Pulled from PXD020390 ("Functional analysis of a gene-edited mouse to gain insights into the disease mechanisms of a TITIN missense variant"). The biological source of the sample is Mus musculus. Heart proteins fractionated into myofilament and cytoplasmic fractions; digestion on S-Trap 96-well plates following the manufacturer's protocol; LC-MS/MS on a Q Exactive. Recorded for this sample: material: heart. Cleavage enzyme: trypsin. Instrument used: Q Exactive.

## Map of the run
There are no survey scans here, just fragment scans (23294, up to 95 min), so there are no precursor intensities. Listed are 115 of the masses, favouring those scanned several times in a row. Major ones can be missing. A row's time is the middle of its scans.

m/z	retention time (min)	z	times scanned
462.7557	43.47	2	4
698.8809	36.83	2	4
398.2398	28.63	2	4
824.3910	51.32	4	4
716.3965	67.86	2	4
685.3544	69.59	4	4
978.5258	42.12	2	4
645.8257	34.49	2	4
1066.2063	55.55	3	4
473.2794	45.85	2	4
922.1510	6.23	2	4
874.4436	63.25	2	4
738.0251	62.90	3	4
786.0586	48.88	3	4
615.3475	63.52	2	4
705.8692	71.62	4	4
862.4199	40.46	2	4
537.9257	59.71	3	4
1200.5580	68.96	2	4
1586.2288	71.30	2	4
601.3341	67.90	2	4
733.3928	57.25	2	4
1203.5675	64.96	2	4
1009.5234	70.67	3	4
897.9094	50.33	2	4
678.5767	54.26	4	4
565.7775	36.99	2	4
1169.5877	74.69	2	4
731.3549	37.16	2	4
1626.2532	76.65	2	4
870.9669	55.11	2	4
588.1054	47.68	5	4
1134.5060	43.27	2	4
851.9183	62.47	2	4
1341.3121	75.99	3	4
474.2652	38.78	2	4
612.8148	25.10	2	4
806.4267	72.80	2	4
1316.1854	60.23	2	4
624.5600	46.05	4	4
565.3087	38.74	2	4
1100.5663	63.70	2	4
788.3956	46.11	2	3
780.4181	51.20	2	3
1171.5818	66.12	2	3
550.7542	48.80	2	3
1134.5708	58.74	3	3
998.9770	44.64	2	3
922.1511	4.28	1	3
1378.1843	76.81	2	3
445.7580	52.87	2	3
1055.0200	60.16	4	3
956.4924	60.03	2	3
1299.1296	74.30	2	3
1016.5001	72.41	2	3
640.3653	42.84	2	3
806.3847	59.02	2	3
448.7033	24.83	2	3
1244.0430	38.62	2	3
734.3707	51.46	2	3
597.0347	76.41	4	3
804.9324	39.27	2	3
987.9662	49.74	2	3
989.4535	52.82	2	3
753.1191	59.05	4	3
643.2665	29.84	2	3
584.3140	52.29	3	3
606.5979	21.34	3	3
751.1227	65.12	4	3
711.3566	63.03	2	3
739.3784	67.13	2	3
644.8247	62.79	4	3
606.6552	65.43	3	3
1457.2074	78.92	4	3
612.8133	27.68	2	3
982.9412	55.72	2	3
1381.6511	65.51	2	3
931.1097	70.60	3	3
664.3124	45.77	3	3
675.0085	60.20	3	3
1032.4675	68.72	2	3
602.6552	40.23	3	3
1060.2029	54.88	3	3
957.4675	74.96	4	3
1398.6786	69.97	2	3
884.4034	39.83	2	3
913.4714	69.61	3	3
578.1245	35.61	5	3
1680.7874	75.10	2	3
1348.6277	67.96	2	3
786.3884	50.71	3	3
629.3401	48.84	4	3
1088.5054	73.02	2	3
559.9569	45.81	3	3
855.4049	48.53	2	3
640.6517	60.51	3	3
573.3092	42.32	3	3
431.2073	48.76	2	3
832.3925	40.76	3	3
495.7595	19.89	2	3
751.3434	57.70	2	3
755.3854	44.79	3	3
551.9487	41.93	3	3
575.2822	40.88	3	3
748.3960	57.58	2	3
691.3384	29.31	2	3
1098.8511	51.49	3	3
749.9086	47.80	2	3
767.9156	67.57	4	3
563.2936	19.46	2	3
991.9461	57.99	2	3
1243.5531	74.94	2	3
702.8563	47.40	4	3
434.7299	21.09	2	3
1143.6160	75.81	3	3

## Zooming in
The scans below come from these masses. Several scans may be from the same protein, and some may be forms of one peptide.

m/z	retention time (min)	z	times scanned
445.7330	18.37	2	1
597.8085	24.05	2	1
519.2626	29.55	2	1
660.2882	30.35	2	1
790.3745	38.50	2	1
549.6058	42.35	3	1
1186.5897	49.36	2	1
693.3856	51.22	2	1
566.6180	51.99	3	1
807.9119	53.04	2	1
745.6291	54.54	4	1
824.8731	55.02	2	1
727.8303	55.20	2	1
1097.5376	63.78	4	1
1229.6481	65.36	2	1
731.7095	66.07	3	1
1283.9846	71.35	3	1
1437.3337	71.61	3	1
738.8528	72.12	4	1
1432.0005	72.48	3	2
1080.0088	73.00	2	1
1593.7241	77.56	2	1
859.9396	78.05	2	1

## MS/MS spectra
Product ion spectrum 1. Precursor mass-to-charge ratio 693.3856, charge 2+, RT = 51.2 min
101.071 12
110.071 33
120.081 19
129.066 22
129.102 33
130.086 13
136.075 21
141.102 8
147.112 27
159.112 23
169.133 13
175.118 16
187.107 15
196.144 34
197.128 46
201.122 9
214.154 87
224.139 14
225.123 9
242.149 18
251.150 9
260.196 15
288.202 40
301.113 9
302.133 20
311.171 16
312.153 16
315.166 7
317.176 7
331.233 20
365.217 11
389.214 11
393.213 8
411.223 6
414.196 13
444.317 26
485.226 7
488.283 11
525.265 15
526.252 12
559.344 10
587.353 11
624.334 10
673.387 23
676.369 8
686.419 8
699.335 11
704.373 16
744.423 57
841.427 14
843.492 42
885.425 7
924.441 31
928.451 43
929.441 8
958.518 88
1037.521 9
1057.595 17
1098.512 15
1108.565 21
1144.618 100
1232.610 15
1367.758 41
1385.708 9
Annotation:
147.112,y1
260.196,y2
331.233,y3
444.317,y4
559.344,y5
673.387,y6
744.423,y7
843.492,y8
958.518,y9
1057.595,y10
1144.618,y11
242.149,b2
129.102,y1-18
130.086,y1-17
224.139,b2-18
225.123,b2-17
311.171,b3-18
312.153,b3-17
411.223,b4-17
525.265,b5-18
526.252,b5-17
624.334,b6-18
924.441,b9-18
1037.521,b10-18
1108.565,b11-18
101.071,a1
214.154,a2
159.112,internal SV-28
187.107,internal SV
201.122,internal IS
301.113,internal AND
302.133,internal SVD
414.196,internal ANDL
Proposed sequence: QISVDVANDLALK
Assignment confidence: very high

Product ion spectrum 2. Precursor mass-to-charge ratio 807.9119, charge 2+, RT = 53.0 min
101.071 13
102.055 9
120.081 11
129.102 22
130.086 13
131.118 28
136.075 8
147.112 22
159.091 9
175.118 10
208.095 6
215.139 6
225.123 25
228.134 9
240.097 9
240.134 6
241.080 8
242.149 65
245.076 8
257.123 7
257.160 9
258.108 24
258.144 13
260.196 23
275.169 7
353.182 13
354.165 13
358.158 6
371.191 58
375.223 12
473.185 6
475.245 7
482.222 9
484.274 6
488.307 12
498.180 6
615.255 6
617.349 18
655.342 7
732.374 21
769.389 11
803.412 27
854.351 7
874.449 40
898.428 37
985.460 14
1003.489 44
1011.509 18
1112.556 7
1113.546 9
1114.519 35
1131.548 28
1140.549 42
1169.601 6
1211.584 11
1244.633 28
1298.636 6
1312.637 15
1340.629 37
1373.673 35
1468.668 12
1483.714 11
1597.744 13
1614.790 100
Annotation:
147.112,y1
260.196,y2
375.223,y3
488.307,y4
617.349,y5
732.374,y6
803.412,y7
874.449,y8
1003.489,y9
1131.548,y10
1244.633,y11
1373.673,y12
242.149,b2
371.191,b3
484.274,b4
129.102,y1-18
130.086,y1-17
1113.546,y10-18
1114.519,y10-17
1483.714,y13-18
225.123,b2-17
353.182,b3-18
354.165,b3-17
240.097,internal QE-18
245.076,internal DE
258.108,internal QE
358.158,internal DEL
473.185,internal DELD
101.071,Q immonium
102.055,E immonium
Proposed sequence: LQELQEAADELDLK
Assignment confidence: very high

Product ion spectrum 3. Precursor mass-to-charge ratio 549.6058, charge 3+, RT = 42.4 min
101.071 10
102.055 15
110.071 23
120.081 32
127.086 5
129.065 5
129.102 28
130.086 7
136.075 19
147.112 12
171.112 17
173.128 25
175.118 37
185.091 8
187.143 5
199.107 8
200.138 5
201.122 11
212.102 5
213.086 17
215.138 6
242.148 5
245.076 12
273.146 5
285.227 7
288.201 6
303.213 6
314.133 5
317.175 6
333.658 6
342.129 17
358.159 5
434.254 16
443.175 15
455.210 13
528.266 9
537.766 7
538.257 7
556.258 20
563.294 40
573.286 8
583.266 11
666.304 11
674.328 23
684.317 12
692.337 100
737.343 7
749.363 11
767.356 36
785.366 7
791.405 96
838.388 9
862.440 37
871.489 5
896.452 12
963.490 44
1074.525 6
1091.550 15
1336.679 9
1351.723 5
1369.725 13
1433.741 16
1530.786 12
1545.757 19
Annotation:
175.118,y1
303.213,y2
434.254,y3
563.294,y4
692.337,y5
791.405,y6
862.440,y7
963.490,y8
1091.550,y9
1545.757,y13
199.107,b2
314.133,b3
443.175,b4
556.258,b5
684.317,b6
785.366,b7
273.146,y4-18^2
674.328,y5-18
1074.525,y9-17
537.766,y9-17^2
666.304,b6-18
767.356,b7-18
838.388,b8-18
171.112,a2
528.266,a5
185.091,internal PD-28
213.086,internal PD
242.148,internal LQ
245.076,internal DE
342.129,internal PDE
358.159,internal DEL
455.210,internal PDEL
583.266,internal PDELQ
101.071,Q immonium
102.055,E immonium
Proposed sequence: TPDELQTAVEEMKR
Assignment confidence: very high

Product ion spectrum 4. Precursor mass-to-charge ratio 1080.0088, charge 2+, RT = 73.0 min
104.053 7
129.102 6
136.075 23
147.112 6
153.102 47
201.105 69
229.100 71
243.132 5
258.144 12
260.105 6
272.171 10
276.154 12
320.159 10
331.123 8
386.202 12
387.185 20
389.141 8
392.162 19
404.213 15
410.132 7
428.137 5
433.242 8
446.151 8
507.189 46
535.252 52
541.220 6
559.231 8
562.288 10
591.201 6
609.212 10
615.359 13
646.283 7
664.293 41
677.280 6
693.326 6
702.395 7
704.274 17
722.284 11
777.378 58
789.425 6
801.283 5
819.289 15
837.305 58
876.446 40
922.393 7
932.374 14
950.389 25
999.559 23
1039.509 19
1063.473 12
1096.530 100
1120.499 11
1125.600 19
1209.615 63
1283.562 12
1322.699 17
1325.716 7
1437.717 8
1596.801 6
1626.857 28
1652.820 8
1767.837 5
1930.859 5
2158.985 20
Annotation: nothing assigned
Proposed sequence: not identified

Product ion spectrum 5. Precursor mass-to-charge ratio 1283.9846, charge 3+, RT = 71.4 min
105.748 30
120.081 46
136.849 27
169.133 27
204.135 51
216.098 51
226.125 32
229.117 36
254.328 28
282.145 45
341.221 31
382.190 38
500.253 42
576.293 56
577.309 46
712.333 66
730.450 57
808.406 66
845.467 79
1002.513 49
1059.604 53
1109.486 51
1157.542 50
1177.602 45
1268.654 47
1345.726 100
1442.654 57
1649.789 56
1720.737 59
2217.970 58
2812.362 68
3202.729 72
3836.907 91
Annotation:
204.135,y2
730.450,y7
845.467,y8
1059.604,y10
1345.726,y13
382.190,b3
1109.486,b10
712.333,b13^2
1649.789,b15
Proposed sequence: MIHTPDADLDVTNILQADEPTTLATNTLDLNSVLGK
Assignment confidence: high

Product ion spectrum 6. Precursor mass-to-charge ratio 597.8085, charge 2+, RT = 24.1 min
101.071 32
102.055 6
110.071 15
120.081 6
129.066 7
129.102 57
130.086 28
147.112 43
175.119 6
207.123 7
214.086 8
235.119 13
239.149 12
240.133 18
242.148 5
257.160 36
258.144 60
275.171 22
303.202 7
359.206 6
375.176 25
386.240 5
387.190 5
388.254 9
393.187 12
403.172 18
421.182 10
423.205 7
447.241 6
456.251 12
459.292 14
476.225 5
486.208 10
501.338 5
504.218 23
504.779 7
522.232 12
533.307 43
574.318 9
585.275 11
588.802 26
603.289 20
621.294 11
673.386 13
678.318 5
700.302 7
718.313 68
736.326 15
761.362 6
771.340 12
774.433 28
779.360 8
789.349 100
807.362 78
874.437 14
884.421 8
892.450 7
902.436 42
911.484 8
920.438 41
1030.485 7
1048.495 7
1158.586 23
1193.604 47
Annotation:
147.112,y1
275.171,y2
388.254,y3
459.292,y4
574.318,y5
673.386,y6
774.433,y7
911.484,y8
456.251,y8^2
504.779,y9^2
421.182,b4
522.232,b5
621.294,b6
736.326,b7
807.362,b8
920.438,b9
1048.495,b10
129.102,y1-18
130.086,y1-17
257.160,y2-18
258.144,y2-17
447.241,y8-18^2
403.172,b4-18
504.218,b5-18
603.289,b6-18
718.313,b7-18
789.349,b8-18
902.436,b9-18
1030.485,b10-18
102.055,a1
393.187,a4
892.450,a9
588.802,precursor-18^2
207.123,internal PH-28
235.119,internal PH
242.148,internal IQ
101.071,Q immonium
110.071,H immonium
Proposed sequence: EGPHTVDAIQK
Assignment confidence: very high

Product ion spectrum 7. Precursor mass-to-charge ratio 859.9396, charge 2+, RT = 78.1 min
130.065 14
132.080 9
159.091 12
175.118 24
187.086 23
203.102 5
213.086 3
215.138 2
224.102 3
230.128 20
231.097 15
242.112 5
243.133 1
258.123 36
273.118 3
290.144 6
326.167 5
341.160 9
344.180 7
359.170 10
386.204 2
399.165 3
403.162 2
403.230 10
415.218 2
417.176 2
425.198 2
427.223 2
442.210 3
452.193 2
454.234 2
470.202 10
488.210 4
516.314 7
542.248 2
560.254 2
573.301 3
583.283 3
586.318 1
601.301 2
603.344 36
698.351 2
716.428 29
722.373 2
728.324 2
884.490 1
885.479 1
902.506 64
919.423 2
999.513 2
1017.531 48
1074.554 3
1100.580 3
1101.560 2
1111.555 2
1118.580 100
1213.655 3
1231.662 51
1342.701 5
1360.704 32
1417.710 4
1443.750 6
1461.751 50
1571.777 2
Annotation:
175.118,y1
290.144,y2
403.230,y3
516.314,y4
603.344,y5
716.428,y6
902.506,y7
1017.531,y8
1118.580,y9
1231.662,y10
1360.704,y11
1461.751,y12
258.123,b2
359.170,b3
488.210,b4
601.301,b5
273.118,y2-17
386.204,y3-17
586.318,y5-17
884.490,y7-18
885.479,y7-17
999.513,y8-18
1101.560,y9-17
1213.655,y10-18
1342.701,y11-18
1443.750,y12-18
722.373,y12-18^2
341.160,b3-18
470.202,b4-18
583.283,b5-18
230.128,a2
573.301,a5
203.102,internal TE-28
213.086,internal TE-18
215.138,internal LT
231.097,internal TE
243.133,internal EL
326.167,internal TEL-18
344.180,internal TEL
399.165,internal WTE-18
403.162,internal TDW
417.176,internal WTE
159.091,W immonium
Proposed sequence: AWTELTDWLSLLDR
Assignment confidence: very high

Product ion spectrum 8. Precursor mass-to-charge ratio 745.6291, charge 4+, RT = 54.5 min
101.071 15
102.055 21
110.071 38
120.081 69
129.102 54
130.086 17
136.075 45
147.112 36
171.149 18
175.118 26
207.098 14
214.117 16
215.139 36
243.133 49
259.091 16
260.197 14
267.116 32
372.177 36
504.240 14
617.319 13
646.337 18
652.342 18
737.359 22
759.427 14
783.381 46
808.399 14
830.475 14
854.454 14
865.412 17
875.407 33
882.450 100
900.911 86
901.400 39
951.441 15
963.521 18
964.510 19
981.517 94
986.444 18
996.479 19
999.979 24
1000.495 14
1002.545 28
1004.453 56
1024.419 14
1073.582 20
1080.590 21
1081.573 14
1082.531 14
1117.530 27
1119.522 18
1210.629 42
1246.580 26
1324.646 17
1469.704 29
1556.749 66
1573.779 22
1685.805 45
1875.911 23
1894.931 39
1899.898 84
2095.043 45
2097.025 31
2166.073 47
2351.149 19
Annotation:
147.112,y1
260.197,y2
646.337,y5
759.427,y6
830.475,y7
1002.545,y9
1073.582,y10
1210.629,y11
1469.704,y14
1556.749,y15
1685.805,y16
900.911,y17^2
1899.898,y18
999.979,y19^2
214.117,b2
652.342,b6
783.381,b7
882.450,b8
981.517,b9
1080.590,b10
129.102,y1-18
130.086,y1-17
865.412,b8-17
963.521,b9-18
964.510,b9-17
854.454,a8
215.139,internal LT
259.091,internal EE
101.071,Q immonium
102.055,E immonium
110.071,H immonium
Proposed sequence: VNSLTHMVVVVDESSGDHATAALEEQLK
Assignment confidence: high
Probable second peptide in the scan: IEELEEEIEAER, 2+, precursor 744.86. Ions: y1 175.118, b2 243.133, b3 372.177, y4 504.240, y7 875.407, y8 1004.453, y9 1117.530, y10 1246.580

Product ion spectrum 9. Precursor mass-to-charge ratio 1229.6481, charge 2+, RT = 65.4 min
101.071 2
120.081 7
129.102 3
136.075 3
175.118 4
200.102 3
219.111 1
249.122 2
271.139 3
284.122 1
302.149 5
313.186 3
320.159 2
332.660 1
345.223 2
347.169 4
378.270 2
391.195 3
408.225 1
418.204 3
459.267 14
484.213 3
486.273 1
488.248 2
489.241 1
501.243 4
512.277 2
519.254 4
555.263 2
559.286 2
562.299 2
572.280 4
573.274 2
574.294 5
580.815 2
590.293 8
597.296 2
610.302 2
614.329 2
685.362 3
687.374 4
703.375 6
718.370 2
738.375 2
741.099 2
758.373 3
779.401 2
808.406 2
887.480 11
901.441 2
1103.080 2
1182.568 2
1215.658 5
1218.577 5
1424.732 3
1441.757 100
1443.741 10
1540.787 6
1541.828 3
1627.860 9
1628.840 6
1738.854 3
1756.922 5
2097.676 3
Annotation:
175.118,y1
345.223,y3
459.267,y4
574.294,y5
687.374,y6
887.480,y8
1215.658,y11
1441.757,y13
1627.860,y15
320.159,b3
391.195,b4
519.254,b5
590.293,b6
703.375,b7
1424.732,y13-17
302.149,b3-18
501.243,b5-18
572.280,b6-18
685.362,b7-18
901.441,b9-17
562.299,a6
200.102,internal AQ
219.111,internal FA
249.122,internal TF
271.139,internal AQA
313.186,internal QAL
347.169,internal FAQ
418.204,internal FAQA
101.071,Q immonium
120.081,F immonium
Proposed sequence: ATFAQALQSVPETQVSILDNGLR
Assignment confidence: very high

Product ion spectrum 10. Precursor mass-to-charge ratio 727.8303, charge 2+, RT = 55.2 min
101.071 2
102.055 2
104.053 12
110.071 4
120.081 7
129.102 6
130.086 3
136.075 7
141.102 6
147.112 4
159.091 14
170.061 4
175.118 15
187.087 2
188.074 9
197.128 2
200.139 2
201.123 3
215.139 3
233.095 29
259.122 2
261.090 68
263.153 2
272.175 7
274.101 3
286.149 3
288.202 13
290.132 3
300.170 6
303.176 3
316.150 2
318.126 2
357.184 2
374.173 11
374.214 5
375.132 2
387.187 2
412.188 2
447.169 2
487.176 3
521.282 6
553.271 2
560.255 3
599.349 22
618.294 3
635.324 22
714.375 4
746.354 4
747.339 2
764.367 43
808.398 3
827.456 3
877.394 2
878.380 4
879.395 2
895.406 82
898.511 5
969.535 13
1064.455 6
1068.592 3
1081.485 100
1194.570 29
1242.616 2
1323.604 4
Annotation:
175.118,y1
303.176,y2
374.214,y3
521.282,y4
635.324,y5
764.367,y6
895.406,y7
1081.485,y8
1194.570,y9
1323.604,y10
261.090,b2
374.173,b3
560.255,b4
286.149,y2-17
357.184,y3-17
618.294,y5-17
746.354,y6-18
747.339,y6-17
877.394,y7-18
878.380,y7-17
1064.455,y8-17
233.095,a2
272.175,internal IW-28
290.132,internal WM-28
300.170,internal IW
318.126,internal WM
375.132,internal MEN
447.169,internal WME
101.071,Q immonium
102.055,E immonium
104.053,M immonium
120.081,F immonium
159.091,W immonium
Proposed sequence: MEIWMENFAQR
Assignment confidence: very high
Probable second peptide in the scan: ISDAVAALDPVDLR, 2+, precursor 727.90. Ions: b2 201.123, y2 288.202, b3 316.150, b4 387.187, y5 599.349, y6 714.375, y7 827.456, y9 969.535

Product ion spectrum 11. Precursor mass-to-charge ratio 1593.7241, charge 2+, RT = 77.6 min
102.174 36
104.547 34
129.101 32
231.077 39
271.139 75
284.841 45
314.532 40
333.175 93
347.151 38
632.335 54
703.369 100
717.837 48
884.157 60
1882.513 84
Annotation:
333.175,y3
632.335,y5
703.369,y6
271.139,b3
129.101,a2
Proposed sequence: GVNLEESLEYLQFMENAEEEEAWLGEK
Assignment confidence: low

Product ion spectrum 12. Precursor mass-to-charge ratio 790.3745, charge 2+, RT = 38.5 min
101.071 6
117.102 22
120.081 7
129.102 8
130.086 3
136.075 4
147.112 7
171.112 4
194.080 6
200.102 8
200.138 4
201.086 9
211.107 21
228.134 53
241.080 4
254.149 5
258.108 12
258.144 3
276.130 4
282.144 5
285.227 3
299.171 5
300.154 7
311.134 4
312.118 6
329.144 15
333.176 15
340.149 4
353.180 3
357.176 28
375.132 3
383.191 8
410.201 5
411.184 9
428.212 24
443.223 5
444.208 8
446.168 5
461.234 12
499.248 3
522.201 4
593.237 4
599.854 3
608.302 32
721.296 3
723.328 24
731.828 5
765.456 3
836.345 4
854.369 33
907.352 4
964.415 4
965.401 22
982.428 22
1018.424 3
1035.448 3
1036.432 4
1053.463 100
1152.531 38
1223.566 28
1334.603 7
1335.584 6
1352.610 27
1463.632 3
Annotation:
147.112,y1
333.176,y3
461.234,y4
608.302,y5
723.328,y6
854.369,y7
982.428,y8
1053.463,y9
1152.531,y10
1223.566,y11
1352.610,y12
228.134,b2
357.176,b3
428.212,b4
129.102,y1-18
130.086,y1-17
258.144,y2-18
443.223,y4-18
444.208,y4-17
964.415,y8-18
965.401,y8-17
1035.448,y9-18
1036.432,y9-17
1334.603,y12-18
1335.584,y12-17
1463.632,y13-17
731.828,y13-18^2
211.107,b2-17
340.149,b3-17
410.201,b4-18
411.184,b4-17
200.138,a2
171.112,internal AV
200.102,internal AQ
201.086,internal EA
258.108,internal QE
282.144,internal EAV-18
299.171,internal VAQ
300.154,internal EAV
311.134,internal QEA-18
329.144,internal QEA
375.132,internal QMD
446.168,internal AQMD
522.201,internal QMDF
101.071,Q immonium
120.081,F immonium
Proposed sequence: VQEAVAQMDFQGEK
Assignment confidence: very high

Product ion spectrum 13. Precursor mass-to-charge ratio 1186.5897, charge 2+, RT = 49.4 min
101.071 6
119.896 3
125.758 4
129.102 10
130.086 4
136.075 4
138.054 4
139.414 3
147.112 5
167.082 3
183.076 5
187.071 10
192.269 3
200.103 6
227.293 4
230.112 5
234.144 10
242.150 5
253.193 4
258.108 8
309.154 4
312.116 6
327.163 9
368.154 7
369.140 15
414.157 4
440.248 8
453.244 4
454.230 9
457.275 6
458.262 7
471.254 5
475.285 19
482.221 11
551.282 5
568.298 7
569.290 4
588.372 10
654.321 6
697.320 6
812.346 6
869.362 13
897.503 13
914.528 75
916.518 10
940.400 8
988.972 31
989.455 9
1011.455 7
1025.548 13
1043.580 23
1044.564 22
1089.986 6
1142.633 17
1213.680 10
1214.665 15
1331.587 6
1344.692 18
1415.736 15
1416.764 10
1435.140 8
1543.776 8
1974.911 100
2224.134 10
Annotation:
147.112,y1
234.144,y2
475.285,y4
588.372,y5
914.528,y8
1043.580,y9
1142.633,y10
1213.680,y11
1415.736,y13
200.103,b2
129.102,y1-18
130.086,y1-17
457.275,y4-18
458.262,y4-17
897.503,y8-17
1025.548,y9-18
183.076,b2-17
312.116,b3-17
368.154,b4-18
369.140,b4-17
482.221,b5-17
697.320,b7-18
812.346,b8-17
869.362,b9-17
940.400,b10-17
101.071,a1
187.071,internal EG
230.112,internal TQ
242.150,internal QI
258.108,internal AEG
309.154,internal PTQ-18
327.163,internal PTQ
440.248,internal PTQI
471.254,internal TQIQ
Proposed sequence: QAEGLSENGAAMAVEPTQIQLSK
Assignment confidence: high

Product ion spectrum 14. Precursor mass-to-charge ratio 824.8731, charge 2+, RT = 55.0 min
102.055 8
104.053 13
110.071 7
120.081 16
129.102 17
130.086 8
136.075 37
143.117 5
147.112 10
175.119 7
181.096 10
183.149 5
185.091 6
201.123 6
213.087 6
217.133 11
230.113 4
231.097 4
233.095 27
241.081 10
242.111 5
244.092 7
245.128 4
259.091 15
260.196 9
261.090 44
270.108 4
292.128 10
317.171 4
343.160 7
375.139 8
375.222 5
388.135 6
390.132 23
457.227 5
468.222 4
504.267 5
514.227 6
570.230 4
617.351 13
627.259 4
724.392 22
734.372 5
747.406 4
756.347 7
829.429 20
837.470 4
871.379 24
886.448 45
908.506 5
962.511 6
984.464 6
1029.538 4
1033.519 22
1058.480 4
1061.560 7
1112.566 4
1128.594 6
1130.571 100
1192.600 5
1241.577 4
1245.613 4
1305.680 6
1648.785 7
Annotation:
147.112,y1
260.196,y2
375.222,y3
504.267,y4
617.351,y5
829.429,y7
886.448,y8
1033.519,y9
1130.571,y10
261.090,b2
390.132,b3
129.102,y1-18
130.086,y1-17
1112.566,y10-18
233.095,a2
185.091,internal PD-28
213.087,internal PD
217.133,internal PF-28
231.097,internal EE-28
241.081,internal EE-18
245.128,internal PF
259.091,internal EE
270.108,internal GPD
388.135,internal EEE
514.227,internal PFGPD
102.055,E immonium
104.053,M immonium
120.081,F immonium
Proposed sequence: MEEEPFGPDLEDLK
Assignment confidence: very high

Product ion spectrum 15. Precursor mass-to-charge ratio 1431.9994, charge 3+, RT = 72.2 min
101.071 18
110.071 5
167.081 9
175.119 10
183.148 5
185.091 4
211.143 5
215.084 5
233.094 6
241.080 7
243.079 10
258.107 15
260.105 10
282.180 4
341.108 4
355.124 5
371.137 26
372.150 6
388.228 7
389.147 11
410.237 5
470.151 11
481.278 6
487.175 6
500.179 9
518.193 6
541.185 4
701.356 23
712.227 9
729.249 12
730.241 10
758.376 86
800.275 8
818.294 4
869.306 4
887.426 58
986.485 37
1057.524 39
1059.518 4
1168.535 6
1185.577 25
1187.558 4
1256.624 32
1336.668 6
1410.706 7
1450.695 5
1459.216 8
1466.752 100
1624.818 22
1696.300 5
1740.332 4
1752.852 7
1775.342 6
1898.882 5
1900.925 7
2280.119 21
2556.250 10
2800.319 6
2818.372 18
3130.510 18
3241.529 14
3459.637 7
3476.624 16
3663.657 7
Annotation:
175.119,y1
388.228,y3
701.356,y6
758.376,y7
887.426,y8
986.485,y9
1057.524,y10
1185.577,y11
1256.624,y12
1466.752,y14
1624.818,y16
2280.119,y22
2556.250,y24
2818.372,y26
1459.216,y27^2
3130.510,y29
3476.624,y32
389.147,b3
518.193,b4
818.294,b7
2800.319,y26-18
1450.695,y27-17^2
3241.529,y30-17
3459.637,y32-17
243.079,b2-18
371.137,b3-18
500.179,b4-18
729.249,b6-18
730.241,b6-17
800.275,b7-18
233.094,a2
167.081,internal PS-18
183.148,internal PL-28
185.091,internal PS
211.143,internal PL
258.107,internal QE
260.105,internal MQ
282.180,internal PLA
372.150,internal QEN
410.237,internal PLAQ
481.278,internal PLAQA
487.175,internal QEND
101.071,Q immonium
110.071,H immonium
Proposed sequence: EMQENDASMQNVVFDYLHATAFQGTPLAQAVEGPSENVR
Assignment confidence: very high

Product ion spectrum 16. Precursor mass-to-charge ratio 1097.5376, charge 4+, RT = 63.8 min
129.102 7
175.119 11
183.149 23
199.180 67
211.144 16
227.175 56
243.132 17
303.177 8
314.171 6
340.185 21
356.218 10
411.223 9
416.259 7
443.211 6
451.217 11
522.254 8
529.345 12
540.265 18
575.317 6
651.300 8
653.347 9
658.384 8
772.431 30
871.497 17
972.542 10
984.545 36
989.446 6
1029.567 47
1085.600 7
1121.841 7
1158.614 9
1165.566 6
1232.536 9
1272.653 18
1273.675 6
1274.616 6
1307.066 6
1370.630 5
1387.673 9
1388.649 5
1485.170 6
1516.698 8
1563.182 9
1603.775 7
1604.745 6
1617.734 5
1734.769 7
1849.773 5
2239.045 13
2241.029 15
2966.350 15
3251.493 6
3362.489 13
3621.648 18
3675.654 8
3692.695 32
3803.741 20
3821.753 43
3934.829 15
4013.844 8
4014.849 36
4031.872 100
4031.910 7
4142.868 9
Annotation:
175.119,y1
303.177,y2
416.259,y3
529.345,y4
658.384,y5
772.431,y6
871.497,y7
972.542,y8
1029.567,y9
1158.614,y10
1272.653,y11
1387.673,y12
1516.698,y13
1603.775,y14
1734.769,y15
989.446,y17^2
2239.045,y19
1370.630,y23^2
3251.493,y28
3621.648,y31
3692.695,y32
3821.753,y33
1274.616,y33^3
3934.829,y34
4031.910,y35
227.175,b2
356.218,b3
1617.734,y28-17^2
3362.489,y29-17
3675.654,y32-17
3803.741,y33-18
4013.844,y35-18
4014.849,y35-17
4142.868,y36-18
199.180,a2
183.149,internal PL-28
211.144,internal PL
243.132,internal LE
314.171,internal LEA
340.185,internal LEP
411.223,internal PLEA
443.211,internal LEAE
540.265,internal PLEAE
653.347,internal PLEAEI
Proposed sequence: LLEPLEAEIQQGVNLKEEDFNKDMSEDNEGTVNELLQR
Assignment confidence: very high

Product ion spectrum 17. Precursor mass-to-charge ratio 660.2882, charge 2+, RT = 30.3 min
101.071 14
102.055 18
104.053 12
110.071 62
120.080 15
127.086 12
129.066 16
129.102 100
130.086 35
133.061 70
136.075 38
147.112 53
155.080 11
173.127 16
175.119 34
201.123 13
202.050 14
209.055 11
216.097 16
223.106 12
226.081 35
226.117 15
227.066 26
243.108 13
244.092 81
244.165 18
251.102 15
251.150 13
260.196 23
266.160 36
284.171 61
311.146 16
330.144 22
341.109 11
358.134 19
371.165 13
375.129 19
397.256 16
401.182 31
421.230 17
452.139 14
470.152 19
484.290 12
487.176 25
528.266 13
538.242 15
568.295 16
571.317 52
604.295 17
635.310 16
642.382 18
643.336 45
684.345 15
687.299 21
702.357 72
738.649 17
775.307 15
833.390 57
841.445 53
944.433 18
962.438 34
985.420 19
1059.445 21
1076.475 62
Annotation:
147.112,y1
284.171,y2
397.256,y3
484.290,y4
571.317,y5
702.357,y6
833.390,y7
962.438,y8
1076.475,y9
244.092,b2
358.134,b3
487.176,b4
129.102,y1-18
130.086,y1-17
266.160,y2-18
684.345,y6-18
944.433,y8-18
1059.445,y9-17
226.081,b2-18
227.066,b2-17
341.109,b3-17
470.152,b4-17
216.097,a2
330.144,a3
173.127,internal SL-28
201.123,internal SL
243.108,internal QN
251.150,internal LH
375.129,internal NEM
101.071,Q immonium
102.055,E immonium
104.053,M immonium
110.071,H immonium
Proposed sequence: DQNEMMSSLHK
Assignment confidence: very high

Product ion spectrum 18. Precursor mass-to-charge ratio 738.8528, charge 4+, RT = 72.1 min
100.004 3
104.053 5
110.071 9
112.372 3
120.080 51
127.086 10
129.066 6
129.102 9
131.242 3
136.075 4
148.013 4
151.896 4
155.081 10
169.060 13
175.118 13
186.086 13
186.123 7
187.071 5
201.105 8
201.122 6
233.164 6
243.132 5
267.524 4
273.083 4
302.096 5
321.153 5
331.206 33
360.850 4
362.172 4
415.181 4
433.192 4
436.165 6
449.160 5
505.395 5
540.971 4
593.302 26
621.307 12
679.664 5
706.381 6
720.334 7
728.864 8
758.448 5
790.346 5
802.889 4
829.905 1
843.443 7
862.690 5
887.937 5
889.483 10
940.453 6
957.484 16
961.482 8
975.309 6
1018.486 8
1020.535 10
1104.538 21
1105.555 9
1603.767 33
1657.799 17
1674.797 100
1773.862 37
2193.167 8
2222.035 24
Annotation:
175.118,y1
331.206,y3
593.302,y5
706.381,y6
843.443,y7
957.484,y8
1104.538,y9
621.307,y10^2
728.864,y12^2
1603.767,y13
1674.797,y14
1773.862,y15
1018.486,y17^2
2222.035,y19
186.086,b2
940.453,y8-17
720.334,y12-17^2
1657.799,y14-17
169.060,b2-17
127.086,internal GP-28
155.081,internal GP
187.071,internal DA
302.096,internal DAD
362.172,internal DFV
415.181,internal LDAD
449.160,internal DADF
104.053,M immonium
110.071,H immonium
120.080,F immonium
Proposed sequence: GQGPMFLDADFVAFTNHFNHIFDGVR
Assignment confidence: very high

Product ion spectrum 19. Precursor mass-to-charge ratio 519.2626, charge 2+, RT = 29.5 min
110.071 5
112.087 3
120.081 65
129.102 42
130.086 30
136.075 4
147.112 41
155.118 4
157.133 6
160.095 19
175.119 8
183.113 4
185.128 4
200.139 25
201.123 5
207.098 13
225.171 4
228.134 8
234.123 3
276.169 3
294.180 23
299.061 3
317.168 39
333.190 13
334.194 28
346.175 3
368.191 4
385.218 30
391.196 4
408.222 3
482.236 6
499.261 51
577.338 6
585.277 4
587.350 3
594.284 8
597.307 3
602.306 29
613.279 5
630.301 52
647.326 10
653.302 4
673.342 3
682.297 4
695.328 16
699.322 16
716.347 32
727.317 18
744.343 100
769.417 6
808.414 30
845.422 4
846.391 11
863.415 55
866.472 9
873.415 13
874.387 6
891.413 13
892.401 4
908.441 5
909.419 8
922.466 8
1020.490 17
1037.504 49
Annotation:
147.112,y1
294.180,y2
408.222,y3
653.302,y5
385.218,b3
499.261,b4
630.301,b5
744.343,b6
891.413,b7
129.102,y1-18
130.086,y1-17
276.169,y2-18
391.196,y3-17
368.191,b3-17
482.236,b4-17
613.279,b5-17
727.317,b6-17
874.387,b7-17
602.306,a5
716.347,a6
863.415,a7
112.087,R-17 immonium
120.081,F immonium
Proposed sequence: RLDNMNFK
Assignment confidence: very high

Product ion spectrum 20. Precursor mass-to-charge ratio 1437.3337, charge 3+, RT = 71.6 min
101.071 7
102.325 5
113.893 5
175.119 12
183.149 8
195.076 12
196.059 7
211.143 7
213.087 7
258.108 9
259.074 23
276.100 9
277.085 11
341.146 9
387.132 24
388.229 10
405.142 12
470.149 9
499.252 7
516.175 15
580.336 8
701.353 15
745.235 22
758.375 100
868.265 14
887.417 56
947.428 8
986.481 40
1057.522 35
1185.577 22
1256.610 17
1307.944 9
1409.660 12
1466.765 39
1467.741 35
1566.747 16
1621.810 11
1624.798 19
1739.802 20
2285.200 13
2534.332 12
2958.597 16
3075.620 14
Against scan 15, this peptide measures about 16.00 Da heavier. Shared peaks include that scan's y7, y8, y9, y10, y11, y12, y14 and y16. Shifted by that mass: that scan's b3 to 405.142.
Annotation:
175.119,y1
388.229,y3
701.353,y6
758.375,y7
887.417,y8
986.481,y9
1057.522,y10
1185.577,y11
1256.610,y12
1466.765,y14
1624.798,y16
277.085,b2
405.142,b3
499.252,y4-18
213.087,b2-64
259.074,b2-18
341.146,b3-64
387.132,b3-18
516.175,b4-18
745.235,b6-18
183.149,internal PL-28
211.143,internal PL
258.108,internal QE
276.100,internal M(ox)Q
101.071,Q immonium
Proposed sequence: EM(ox)QENDASMQNVVFDYLHATAFQGTPLAQAVEGPSENVR
Assignment confidence: high

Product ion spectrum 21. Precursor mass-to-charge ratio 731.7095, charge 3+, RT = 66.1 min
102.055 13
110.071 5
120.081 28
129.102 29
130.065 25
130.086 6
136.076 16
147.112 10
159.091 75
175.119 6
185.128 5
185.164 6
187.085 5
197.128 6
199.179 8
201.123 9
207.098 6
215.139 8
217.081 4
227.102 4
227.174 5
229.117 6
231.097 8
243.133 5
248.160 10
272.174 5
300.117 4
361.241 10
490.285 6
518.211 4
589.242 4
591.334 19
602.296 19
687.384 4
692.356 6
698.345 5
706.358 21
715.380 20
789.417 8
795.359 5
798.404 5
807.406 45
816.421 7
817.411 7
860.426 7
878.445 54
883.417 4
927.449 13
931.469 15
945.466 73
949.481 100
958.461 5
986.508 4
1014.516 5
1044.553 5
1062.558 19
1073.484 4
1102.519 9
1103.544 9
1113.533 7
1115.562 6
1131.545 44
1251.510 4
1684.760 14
Annotation:
147.112,y1
248.160,y2
361.241,y3
490.285,y4
591.334,y5
706.358,y6
807.406,y7
878.445,y8
949.481,y9
1062.558,y10
602.296,b5
715.380,b6
816.421,b7
945.466,b8
1131.545,b9
129.102,y1-18
130.086,y1-17
860.426,y8-18
931.469,y9-18
1044.553,y10-18
698.345,b6-17
798.404,b7-18
927.449,b8-18
1113.533,b9-18
687.384,a6
1103.544,a9
185.128,internal LA
197.128,internal LT-18
215.139,internal LT
217.081,internal TD
231.097,internal TE
243.133,internal EL
102.055,E immonium
159.091,W immonium
Proposed sequence: KEMNVLTEWLAATDTELTK
Assignment confidence: very high

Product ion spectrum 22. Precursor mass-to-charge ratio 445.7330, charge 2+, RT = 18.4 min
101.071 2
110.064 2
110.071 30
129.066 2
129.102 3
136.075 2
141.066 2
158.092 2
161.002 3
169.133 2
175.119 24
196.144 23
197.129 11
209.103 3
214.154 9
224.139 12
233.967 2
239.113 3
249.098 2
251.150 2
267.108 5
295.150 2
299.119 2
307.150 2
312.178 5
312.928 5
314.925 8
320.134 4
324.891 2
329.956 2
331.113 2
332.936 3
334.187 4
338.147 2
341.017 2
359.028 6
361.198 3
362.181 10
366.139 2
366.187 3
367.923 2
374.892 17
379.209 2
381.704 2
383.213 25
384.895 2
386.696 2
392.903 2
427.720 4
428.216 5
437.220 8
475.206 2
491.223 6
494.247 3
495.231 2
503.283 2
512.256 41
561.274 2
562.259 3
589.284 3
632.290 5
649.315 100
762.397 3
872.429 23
Annotation:
175.119,y1
312.178,y2
383.213,y3
512.256,y4
649.315,y5
762.397,y6
381.704,y6^2
379.209,b3
158.092,y1-17
295.150,y2-17
366.187,y3-17
494.247,y4-18
495.231,y4-17
632.290,y5-17
224.139,b2-18
361.198,b3-18
362.181,b3-17
491.223,b4-17
561.274,b5-18
562.259,b5-17
101.071,a1
214.154,a2
437.220,precursor-17^2
209.103,internal AH
239.113,internal HE-28
249.098,internal HE-18
251.150,internal LH
267.108,internal HE
320.134,internal HEA-18
338.147,internal HEA
475.206,internal HEAH
110.071,H immonium
Proposed sequence: QLHEAHR
Assignment confidence: very high

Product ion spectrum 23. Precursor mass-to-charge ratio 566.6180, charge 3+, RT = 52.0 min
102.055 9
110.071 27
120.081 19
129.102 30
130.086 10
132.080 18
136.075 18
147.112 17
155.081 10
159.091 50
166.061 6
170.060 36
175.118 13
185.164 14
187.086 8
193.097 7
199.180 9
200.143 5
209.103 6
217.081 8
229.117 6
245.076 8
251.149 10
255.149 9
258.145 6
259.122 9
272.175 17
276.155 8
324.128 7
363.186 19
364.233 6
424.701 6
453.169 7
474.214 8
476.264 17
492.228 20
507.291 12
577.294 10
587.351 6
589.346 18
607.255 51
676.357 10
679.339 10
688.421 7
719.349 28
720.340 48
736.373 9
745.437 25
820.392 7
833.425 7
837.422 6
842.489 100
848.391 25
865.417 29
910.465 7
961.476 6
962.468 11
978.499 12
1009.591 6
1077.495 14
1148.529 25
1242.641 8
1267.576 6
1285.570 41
Annotation:
147.112,y1
276.155,y2
363.186,y3
492.228,y4
607.255,y5
720.340,y6
833.425,y7
962.468,y8
1077.495,y9
1148.529,y10
736.373,b6
865.417,b7
978.499,b8
129.102,y1-18
130.086,y1-17
258.145,y2-18
474.214,y4-18
1267.576,y11-18
272.175,a2
837.422,a7
209.103,internal HA
217.081,internal ES
229.117,internal LD
245.076,internal DE
251.149,internal IH
324.128,internal HAD
364.233,internal IIH
453.169,internal HADE
102.055,E immonium
110.071,H immonium
159.091,W immonium
Proposed sequence: WIIHADELLDESEK
Assignment confidence: very high

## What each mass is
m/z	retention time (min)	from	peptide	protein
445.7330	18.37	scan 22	QLHEAHR	Dmd
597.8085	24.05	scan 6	EGPHTVDAIQK	Dmd
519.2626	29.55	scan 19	RLDNMNFK	Dmd
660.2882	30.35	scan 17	DQNEMMSSLHK	Dmd
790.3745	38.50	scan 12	VQEAVAQMDFQGEK	Dmd
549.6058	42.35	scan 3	TPDELQTAVEEMKR	Dmd
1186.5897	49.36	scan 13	QAEGLSENGAAMAVEPTQIQLSK	Dmd
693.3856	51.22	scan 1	QISVDVANDLALK	Dmd
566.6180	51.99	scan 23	WIIHADELLDESEK	Dmd
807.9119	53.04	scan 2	LQELQEAADELDLK	Dmd
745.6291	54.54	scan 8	VNSLTHMVVVVDESSGDHATAALEEQLK	Dmd
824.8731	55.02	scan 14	MEEEPFGPDLEDLK	Dmd
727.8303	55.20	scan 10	MEIWMENFAQR	Dmd
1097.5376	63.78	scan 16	LLEPLEAEIQQGVNLKEEDFNKDMSEDNEGTVNELLQR	Dmd
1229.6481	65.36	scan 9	ATFAQALQSVPETQVSILDNGLR	Uqcrc1
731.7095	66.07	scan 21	KEMNVLTEWLAATDTELTK	Dmd
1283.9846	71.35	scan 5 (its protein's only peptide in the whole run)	MIHTPDADLDVTNILQADEPTTLATNTLDLNSVLGK	Aimp2 (rests on one peptide)
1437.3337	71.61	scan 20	EM(ox)QENDASMQNVVFDYLHATAFQGTPLAQAVEGPSENVR	Uqcrc1
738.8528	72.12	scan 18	GQGPMFLDADFVAFTNHFNHIFDGVR	Dmd
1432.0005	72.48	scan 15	EMQENDASMQNVVFDYLHATAFQGTPLAQAVEGPSENVR	Uqcrc1
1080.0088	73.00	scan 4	no label	-
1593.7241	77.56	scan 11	GVNLEESLEYLQFMENAEEEEAWLGEK (uncertain)	Spta1, if the peptide is right
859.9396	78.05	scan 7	AWTELTDWLSLLDR	Dmd

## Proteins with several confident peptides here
- Scans 1, 2, 3, 6, 7, 8, 10, 12, 13, 14, 16, 17, 18, 19, 21, 22 and 23: 17 peptides of Dystrophin (Dmd, P11531). These scans cover residues 476-489, 509-536, 594-604, 642-652, 903-928, 1191-1204, 1580-1598, 1696-1709, 1795-1832, 1934-1956, 2076-2089, 2471-2484, 2601-2611, 2627-2639, 2771-2778, 2929-2942 and 3030-3036 of its 3678 residues.
- Scans 9, 15 and 20: 2 peptides of Cytochrome b-c1 complex subunit 1, mitochondrial (Uqcrc1, Q9CZ13). These scans cover residues 36-58 and 171-209 of its 480 residues.